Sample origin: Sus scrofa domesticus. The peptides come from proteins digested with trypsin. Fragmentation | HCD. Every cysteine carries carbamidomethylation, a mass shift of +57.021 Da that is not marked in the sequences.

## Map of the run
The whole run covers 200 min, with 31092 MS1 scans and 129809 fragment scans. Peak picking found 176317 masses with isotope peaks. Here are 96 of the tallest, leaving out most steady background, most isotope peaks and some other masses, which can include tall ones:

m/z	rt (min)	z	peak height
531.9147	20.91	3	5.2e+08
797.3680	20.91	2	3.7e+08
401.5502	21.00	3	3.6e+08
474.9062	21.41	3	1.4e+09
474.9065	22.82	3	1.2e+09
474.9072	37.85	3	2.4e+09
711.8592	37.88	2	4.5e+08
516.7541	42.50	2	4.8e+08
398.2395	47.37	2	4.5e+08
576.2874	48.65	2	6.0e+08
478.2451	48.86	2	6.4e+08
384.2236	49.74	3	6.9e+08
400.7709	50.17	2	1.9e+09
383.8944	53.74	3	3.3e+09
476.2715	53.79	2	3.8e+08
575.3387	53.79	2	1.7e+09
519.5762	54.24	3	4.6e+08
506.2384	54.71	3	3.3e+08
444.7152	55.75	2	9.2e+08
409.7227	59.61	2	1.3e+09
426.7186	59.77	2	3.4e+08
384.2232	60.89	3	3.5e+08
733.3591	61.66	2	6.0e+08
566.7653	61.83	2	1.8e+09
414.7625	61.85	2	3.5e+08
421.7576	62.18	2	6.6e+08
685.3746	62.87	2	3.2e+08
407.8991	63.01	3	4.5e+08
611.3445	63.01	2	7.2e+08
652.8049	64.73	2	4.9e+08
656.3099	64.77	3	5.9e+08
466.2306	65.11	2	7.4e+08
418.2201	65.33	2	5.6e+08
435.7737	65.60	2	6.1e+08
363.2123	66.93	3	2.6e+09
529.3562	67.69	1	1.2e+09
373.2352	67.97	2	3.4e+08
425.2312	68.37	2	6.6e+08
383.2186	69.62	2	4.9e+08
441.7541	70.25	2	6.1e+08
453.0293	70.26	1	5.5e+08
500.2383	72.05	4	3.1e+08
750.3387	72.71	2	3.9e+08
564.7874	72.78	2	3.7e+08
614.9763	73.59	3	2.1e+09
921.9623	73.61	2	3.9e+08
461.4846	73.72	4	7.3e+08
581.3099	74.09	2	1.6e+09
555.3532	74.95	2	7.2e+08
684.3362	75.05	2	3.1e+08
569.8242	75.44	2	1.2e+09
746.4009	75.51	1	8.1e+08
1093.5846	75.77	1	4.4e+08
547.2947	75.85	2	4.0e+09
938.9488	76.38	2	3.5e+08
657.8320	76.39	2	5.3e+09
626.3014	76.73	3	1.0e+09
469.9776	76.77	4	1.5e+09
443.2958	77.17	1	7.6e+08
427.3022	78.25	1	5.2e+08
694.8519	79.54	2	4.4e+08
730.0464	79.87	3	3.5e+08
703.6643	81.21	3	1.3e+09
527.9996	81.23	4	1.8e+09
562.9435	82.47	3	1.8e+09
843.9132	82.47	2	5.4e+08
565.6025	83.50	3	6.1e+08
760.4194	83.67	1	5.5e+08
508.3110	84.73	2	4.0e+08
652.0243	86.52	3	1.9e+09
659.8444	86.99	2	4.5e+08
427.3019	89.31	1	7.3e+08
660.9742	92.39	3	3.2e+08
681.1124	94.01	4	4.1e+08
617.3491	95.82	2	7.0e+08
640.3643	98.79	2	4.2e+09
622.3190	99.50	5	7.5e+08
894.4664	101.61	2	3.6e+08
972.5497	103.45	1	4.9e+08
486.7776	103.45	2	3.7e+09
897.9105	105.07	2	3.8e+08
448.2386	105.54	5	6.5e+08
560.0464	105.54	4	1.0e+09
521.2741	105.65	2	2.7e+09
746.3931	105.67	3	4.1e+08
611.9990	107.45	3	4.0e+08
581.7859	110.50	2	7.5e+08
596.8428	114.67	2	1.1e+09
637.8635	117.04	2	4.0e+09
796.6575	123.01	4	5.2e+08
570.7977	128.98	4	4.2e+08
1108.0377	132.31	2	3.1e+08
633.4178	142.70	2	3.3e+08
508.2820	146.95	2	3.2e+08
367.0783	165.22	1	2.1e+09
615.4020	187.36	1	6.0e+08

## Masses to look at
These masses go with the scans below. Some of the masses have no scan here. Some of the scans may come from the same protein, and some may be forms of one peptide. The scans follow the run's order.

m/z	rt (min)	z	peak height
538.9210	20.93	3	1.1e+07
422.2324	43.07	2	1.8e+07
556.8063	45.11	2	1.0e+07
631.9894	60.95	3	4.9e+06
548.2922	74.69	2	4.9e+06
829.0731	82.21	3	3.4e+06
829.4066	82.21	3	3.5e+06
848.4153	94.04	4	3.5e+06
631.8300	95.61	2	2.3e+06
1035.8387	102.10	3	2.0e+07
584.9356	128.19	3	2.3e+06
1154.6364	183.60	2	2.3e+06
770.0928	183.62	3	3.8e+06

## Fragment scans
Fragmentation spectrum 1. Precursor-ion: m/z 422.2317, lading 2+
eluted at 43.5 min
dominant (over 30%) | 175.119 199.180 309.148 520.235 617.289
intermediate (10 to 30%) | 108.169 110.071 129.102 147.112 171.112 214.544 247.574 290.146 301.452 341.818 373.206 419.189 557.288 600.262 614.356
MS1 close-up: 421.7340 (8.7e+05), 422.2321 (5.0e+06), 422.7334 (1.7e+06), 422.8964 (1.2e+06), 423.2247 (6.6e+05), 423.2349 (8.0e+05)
Top candidate: ILPTEDR, very strong
From: A-kinase anchor protein 2 isoform X1 (A0A480YVP6)
Peak identities:
  617.289 y5
  309.148 y5 2+
  520.235 y4
  199.180 a2
  175.119 y1
  290.146 y2
  419.189 y3
  600.262 y5-NH3

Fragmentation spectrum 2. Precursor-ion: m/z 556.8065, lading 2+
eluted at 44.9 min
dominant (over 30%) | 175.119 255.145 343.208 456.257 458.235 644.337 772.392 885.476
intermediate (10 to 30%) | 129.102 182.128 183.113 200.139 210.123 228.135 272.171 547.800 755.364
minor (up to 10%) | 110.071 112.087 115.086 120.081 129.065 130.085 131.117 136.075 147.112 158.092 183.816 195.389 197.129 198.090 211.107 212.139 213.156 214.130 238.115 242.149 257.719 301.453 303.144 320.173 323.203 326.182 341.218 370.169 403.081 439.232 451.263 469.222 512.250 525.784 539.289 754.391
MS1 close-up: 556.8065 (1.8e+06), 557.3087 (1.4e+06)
Top candidate: QVLQSTPSPR, very strong
From: A-kinase anchor protein 2 isoform X1 (A0A480YVP6)
Peak identities:
  255.145 y2-NH3
  885.476 y8
  644.337 y6
  175.119 y1
  772.392 y7
  456.257 y4
  200.139 a2
  272.171 y2
  547.800 precursor-H2O 2+
  228.135 b2
  210.123 b2-H2O
  755.364 y7-NH3
  242.149 int(LQ)
  158.092 y1-NH3
  112.087 immonium R-NH3
  341.218 b3
  211.107 b2-NH3
  754.391 y7-H2O
  439.232 y4-NH3
  539.289 b5-NH3
  323.203 b3-H2O
  451.263 b4-H2O

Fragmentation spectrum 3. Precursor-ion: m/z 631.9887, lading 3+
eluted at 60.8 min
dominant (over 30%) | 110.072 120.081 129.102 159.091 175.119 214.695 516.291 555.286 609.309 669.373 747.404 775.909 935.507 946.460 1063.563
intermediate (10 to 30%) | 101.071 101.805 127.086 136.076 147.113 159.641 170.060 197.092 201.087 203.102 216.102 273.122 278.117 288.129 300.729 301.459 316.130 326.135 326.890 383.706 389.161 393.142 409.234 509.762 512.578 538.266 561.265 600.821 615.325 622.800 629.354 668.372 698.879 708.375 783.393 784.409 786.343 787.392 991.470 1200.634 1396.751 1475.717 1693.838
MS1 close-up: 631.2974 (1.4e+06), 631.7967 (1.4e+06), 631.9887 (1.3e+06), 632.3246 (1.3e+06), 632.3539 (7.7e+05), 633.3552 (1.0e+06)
Top candidate: [Acetyl]-ATEGPPVHQVQVAEHPR, very strong
From: Galactokinase 2 (A0A8D0PV74)
Peak identities:
  175.119 y1
  747.404 y13 2+
  110.072 immonium H
  775.909 y14 2+
  609.309 y5
  935.507 y8
  1063.563 y9
  197.092 b2-H2O
  101.071 immonium Q
  1200.634 y10
  326.135 b3-H2O
  708.375 y6
  538.266 y4
  698.879 y12 2+
  600.821 y10 2+
  409.234 y3
  1396.751 y12

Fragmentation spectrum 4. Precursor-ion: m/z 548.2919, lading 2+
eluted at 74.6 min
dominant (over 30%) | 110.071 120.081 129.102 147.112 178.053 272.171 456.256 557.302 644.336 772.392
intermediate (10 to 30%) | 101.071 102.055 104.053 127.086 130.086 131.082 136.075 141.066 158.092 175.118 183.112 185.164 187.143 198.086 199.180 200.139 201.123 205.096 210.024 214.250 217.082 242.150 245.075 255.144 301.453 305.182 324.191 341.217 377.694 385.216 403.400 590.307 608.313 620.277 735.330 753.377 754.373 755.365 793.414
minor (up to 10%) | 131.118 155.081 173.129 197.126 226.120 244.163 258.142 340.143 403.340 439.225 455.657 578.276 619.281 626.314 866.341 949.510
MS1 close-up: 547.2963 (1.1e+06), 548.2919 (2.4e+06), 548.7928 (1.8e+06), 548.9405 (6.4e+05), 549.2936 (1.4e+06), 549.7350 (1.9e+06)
Compared with scan 2, the neutral mass is about 17.03 Da lighter. Recurring here: that scan's y1, y2, y4, y6 and y7. Moved by the same mass: scan 2's b3 to 324.191.
Top candidate: [Gln->pyro-Glu]-QVLQSTPSPR, very strong
From: A-kinase anchor protein 2 isoform X1 (A0A480YVP6)
Peak identities:
  644.336 y6
  456.256 y4
  772.392 y7
  272.171 y2
  557.302 y5
  175.118 y1
  324.191 b3
  101.071 immonium Q
  341.217 int(VLQ)
  755.365 y7-NH3
  377.694 y7-H2O 2+
  183.112 a2
  158.092 y1-NH3
  255.144 y2-NH3
  439.225 y4-NH3

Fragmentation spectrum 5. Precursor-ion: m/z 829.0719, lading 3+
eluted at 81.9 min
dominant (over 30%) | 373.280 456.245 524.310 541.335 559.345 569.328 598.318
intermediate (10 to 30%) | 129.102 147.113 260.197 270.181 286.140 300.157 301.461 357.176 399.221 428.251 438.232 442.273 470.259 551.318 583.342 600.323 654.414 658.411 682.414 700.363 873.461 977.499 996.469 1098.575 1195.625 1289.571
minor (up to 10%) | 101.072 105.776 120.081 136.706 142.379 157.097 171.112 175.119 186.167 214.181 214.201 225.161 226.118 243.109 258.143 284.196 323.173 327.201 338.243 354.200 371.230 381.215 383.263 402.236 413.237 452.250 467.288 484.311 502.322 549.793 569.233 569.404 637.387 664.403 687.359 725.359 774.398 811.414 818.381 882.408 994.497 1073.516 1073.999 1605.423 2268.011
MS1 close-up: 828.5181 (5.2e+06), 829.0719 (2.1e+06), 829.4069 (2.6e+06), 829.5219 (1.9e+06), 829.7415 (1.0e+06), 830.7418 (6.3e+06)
Top candidate: APSSEKPQGMFEPPQVSSPVQEK with an M+1 precursor, strong
From: A-kinase anchor protein 2 isoform X1 (A0A480YVP6)
Peak identities:
  598.318 y11 2+
  147.113 y1
  129.102 y1-H2O
  1098.575 y10
  1195.625 y11
  873.461 y8
  1289.571 b12
  120.081 immonium F
  774.398 y7
  549.793 y10 2+
  687.359 y6
  101.072 immonium Q
  258.143 y2-H2O

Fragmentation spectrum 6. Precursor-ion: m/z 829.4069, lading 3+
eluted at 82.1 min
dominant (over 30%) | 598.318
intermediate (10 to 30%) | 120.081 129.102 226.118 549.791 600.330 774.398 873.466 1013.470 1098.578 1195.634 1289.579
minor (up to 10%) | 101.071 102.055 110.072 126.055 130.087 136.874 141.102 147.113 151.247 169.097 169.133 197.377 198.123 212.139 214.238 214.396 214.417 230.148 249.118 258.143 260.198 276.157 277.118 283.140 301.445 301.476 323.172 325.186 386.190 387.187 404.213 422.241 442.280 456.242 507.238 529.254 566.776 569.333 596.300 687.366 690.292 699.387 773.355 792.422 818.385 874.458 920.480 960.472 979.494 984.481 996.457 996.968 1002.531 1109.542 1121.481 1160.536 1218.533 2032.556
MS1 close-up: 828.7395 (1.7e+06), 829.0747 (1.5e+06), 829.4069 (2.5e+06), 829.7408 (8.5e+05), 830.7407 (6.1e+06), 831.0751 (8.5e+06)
Top candidate: APSSEKPQGMFEPPQVSSPVQEK with an M+2 precursor, very strong
From: A-kinase anchor protein 2 isoform X1 (A0A480YVP6)
Peak identities:
  598.318 y11 2+
  1098.578 y10
  774.398 y7
  1195.634 y11
  600.330 y5
  1289.579 b12
  549.791 y10 2+
  120.081 immonium F
  226.118 int(PQ)
  873.466 y8
  1013.470 b10
  129.102 y1-H2O
  387.187 y3-NH3
  141.102 a2
  596.300 int(PPQVSS)
  323.172 int(PPQ)
  687.366 y6
  404.213 y3
  169.097 b2
  690.292 int(PQGMFE)
  276.157 y2
  258.143 y2-H2O
  325.186 int(PQV)
  147.113 y1
  422.241 int(PPQV)
  1160.536 b11
  102.055 immonium E
  507.238 b10 2+
  283.140 int(PQG)
  130.087 y1-NH3
  101.071 immonium Q
  198.123 int(PQ-CO)
  277.118 int(FE)

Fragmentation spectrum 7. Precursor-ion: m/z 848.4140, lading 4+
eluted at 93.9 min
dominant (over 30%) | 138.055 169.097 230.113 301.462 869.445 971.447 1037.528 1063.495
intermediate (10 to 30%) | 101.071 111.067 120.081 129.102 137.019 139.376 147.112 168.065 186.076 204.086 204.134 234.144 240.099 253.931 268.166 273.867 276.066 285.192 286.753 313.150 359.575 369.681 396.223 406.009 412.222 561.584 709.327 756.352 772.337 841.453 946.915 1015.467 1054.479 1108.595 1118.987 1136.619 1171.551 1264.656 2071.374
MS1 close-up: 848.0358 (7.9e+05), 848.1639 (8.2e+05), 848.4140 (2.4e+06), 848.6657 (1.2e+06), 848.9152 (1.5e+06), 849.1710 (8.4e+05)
Top candidate: ERGPSQTLPAVQPSGPINMEETRPEGSYFSK with an M+1 precursor, strong
From: A-kinase anchor protein 2 isoform X1 (A0A480YVP6)
Peak identities:
  1063.495 y19 2+
  869.445 b8
  230.113 int(QT)
  1037.528 b10
  971.447 y17 2+
  169.097 int(PA)
  268.166 int(PAV)
  129.102 y1-H2O
  756.352 b7
  1264.656 b12
  313.150 int(PSQ)
  841.453 a8
  1054.479 y19-H2O 2+
  147.112 y1
  1136.619 b11
  709.327 y19 3+
  1171.551 y10
  396.223 int(PAVQ)
  120.081 immonium F
  772.337 y13-NH3 2+
  1118.987 y20-NH3 2+
  234.144 y2
  101.071 immonium Q
  369.681 b7-H2O 2+

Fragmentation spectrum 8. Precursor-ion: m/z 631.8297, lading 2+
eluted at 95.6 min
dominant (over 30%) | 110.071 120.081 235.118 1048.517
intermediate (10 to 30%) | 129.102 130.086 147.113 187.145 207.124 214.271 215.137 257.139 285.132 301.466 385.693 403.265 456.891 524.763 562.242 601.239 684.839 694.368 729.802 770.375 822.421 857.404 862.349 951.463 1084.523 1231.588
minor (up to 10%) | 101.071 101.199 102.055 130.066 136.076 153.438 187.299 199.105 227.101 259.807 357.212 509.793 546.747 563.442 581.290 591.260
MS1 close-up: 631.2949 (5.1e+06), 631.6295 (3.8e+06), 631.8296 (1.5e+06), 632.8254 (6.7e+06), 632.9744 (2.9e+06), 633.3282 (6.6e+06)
Top candidate: LTPEQLQFMR, very strong
From: Cytochrome c oxidase assembly factor 3 (LOC100518575, A0A4X1TYI7)
Peak identities:
  120.081 immonium F
  1048.517 y8
  822.421 y6
  694.368 y5
  951.463 y7
  187.145 a2
  524.763 y8 2+
  215.137 b2
  101.071 immonium Q
  581.290 y4
  102.055 immonium E

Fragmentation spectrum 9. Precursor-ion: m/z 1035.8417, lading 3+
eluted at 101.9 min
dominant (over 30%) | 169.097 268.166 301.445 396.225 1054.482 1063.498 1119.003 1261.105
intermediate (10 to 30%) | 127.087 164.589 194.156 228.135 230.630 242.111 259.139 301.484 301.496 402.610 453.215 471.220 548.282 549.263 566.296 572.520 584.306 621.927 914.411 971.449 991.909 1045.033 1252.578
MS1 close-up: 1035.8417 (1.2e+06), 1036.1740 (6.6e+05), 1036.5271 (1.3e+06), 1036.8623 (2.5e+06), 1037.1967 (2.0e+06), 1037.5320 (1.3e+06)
Top candidate: GPSQTLPAVQPSGPINMEETRPEGSYFSK with an M+1 precursor, weak
From: A-kinase anchor protein 2 isoform X1 (A0A480YVP6), if the peptide is right
Peak identities:
  1063.498 y19 2+
  1261.105 y23 2+
  1119.003 y20-NH3 2+
  169.097 int(PA)
  396.225 int(PAVQ)
  268.166 int(PAV)
  1054.482 y19-H2O 2+
  1252.578 y23-NH3 2+
  566.296 b6-H2O
  127.087 a2
  971.449 y17 2+
  914.411 y8
  242.111 b3
  471.220 b5
  228.135 int(VQ)
  584.306 b6
  453.215 b5-H2O

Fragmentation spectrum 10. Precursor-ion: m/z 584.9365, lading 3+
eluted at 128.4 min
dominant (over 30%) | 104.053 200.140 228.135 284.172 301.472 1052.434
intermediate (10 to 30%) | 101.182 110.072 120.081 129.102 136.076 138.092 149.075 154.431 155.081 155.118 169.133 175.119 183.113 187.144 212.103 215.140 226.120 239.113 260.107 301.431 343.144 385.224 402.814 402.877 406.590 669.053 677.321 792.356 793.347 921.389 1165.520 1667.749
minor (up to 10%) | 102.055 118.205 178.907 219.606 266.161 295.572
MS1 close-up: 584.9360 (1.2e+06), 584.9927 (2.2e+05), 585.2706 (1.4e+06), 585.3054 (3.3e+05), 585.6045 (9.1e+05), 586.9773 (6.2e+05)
Top candidate: NLMQTLMEDYETHK, very strong
From: A-kinase anchor protein 2 isoform X1 (A0A480YVP6)
Peak identities:
  200.140 a2
  104.053 immonium M
  228.135 b2
  1052.434 y8
  284.172 y2
  921.389 y7
  110.072 immonium H
  129.102 y1-H2O
  792.356 y6
  385.224 y3
  239.113 int(TH)
  260.107 int(MQ)
  187.144 int(TL-CO)
  136.076 immonium Y
  677.321 y5
  1165.520 y9
  215.140 int(TL)
  102.055 immonium E
  266.161 y2-H2O

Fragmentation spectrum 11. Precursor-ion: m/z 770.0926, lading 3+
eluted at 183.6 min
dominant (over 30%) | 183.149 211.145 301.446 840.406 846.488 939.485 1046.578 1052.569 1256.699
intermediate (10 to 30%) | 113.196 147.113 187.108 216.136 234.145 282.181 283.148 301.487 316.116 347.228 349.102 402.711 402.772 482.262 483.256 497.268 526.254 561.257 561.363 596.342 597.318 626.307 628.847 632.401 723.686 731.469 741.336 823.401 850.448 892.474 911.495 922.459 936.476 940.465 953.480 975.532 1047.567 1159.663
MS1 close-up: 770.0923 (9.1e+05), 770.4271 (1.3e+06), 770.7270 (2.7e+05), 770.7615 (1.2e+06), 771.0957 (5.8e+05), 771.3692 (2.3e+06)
Top candidate: VPTANLEDVLPLAEDVATILSK, very strong
From: Vitamin D-binding protein (GC, A0A8D0T3D6)
Peak identities:
  840.406 b8
  183.149 int(LP-CO)
  939.485 b9
  1046.578 y10
  211.145 int(LP)
  1052.569 b10
  1256.699 y12
  846.488 y8
  731.469 y7
  975.532 y9
  526.254 int(PLAED)
  282.181 int(PLA)
  561.363 y5
  1047.567 y20-H2O 2+
  632.401 y6
  628.847 y12 2+
  234.145 y2
  347.228 y3
  1159.663 y11
  596.342 b6
  316.116 int(AED)
  483.256 b5
  922.459 b9-NH3
  216.136 y2-H2O
  147.113 y1

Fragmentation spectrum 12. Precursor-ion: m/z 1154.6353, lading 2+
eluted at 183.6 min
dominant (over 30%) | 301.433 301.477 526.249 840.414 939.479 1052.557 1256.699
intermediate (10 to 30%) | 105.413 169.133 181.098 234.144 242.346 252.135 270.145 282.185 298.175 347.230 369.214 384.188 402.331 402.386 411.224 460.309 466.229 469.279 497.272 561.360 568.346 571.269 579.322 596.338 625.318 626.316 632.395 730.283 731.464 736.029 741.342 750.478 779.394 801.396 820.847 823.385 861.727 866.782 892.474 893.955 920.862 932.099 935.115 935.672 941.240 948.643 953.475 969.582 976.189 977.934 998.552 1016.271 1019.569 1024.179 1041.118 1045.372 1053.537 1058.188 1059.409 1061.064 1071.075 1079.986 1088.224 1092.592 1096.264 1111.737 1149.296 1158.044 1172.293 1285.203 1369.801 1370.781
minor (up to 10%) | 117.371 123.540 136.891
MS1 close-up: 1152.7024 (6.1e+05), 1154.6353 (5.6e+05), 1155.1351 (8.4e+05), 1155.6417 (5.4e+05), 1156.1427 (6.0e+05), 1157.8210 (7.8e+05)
The same neutral mass as scan 11, in a different charge state and at about the same time. Shared peaks include that scan's b9, b10, y2, y3, y5, y6, y7 and y12.
Top candidate: VPTANLEDVLPLAEDVATILSK, very strong
From: Vitamin D-binding protein (GC, A0A8D0T3D6)
Peak identities:
  1256.699 y12
  840.414 b8
  526.249 int(PLAED)
  1052.557 b10
  939.479 b9
  561.360 y5
  384.188 int(PTAN)
  568.346 a6
  1369.801 y13
  270.145 int(PTA)
  626.316 int(PTANLE)
  632.395 y6
  596.338 b6
  460.309 y4
  497.272 int(PTANL)
  347.230 y3
  411.224 int(PLAE)
  369.214 b4
  466.229 b5-NH3
  731.464 y7
  823.385 b8-NH3
  298.175 b3
  234.144 y2
  252.135 int(PTA-H2O)
  169.133 a2
  625.318 int(PLAEDV)
  579.322 b6-NH3

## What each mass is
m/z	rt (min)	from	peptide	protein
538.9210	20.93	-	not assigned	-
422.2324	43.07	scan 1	ILPTEDR	A-kinase anchor protein 2 isoform X1 (A0A480YVP6)
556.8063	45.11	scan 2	QVLQSTPSPR	A-kinase anchor protein 2 isoform X1 (A0A480YVP6)
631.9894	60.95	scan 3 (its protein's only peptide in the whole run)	[Acetyl]-ATEGPPVHQVQVAEHPR	Galactokinase 2 (A0A8D0PV74) (rests on one peptide)
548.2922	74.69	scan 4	[Gln->pyro-Glu]-QVLQSTPSPR	A-kinase anchor protein 2 isoform X1 (A0A480YVP6)
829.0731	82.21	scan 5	APSSEKPQGMFEPPQVSSPVQEK with an M+1 precursor	A-kinase anchor protein 2 isoform X1 (A0A480YVP6)
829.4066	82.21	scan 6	APSSEKPQGMFEPPQVSSPVQEK with an M+2 precursor	A-kinase anchor protein 2 isoform X1 (A0A480YVP6)
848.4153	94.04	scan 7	ERGPSQTLPAVQPSGPINMEETRPEGSYFSK with an M+1 precursor	A-kinase anchor protein 2 isoform X1 (A0A480YVP6)
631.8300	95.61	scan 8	LTPEQLQFMR	Cytochrome c oxidase assembly factor 3 (A0A4X1TYI7)
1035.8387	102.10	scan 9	GPSQTLPAVQPSGPINMEETRPEGSYFSK with an M+1 precursor (uncertain)	A-kinase anchor protein 2 isoform X1 (A0A480YVP6), if the peptide is right
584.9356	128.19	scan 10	NLMQTLMEDYETHK	A-kinase anchor protein 2 isoform X1 (A0A480YVP6)
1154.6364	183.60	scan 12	VPTANLEDVLPLAEDVATILSK	Vitamin D-binding protein (A0A8D0T3D6)
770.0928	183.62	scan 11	VPTANLEDVLPLAEDVATILSK	Vitamin D-binding protein (A0A8D0T3D6)

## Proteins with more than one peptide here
- Scans 1, 2, 4, 5, 6, 7 and 10: 5 peptides of A-kinase anchor protein 2 isoform X1 (A0A480YVP6). These scans cover residues 1090-1112, 1119-1125, 1129-1159, 1217-1226 and 1282-1295 of its 1338 residues. Scan 9 may belong here too.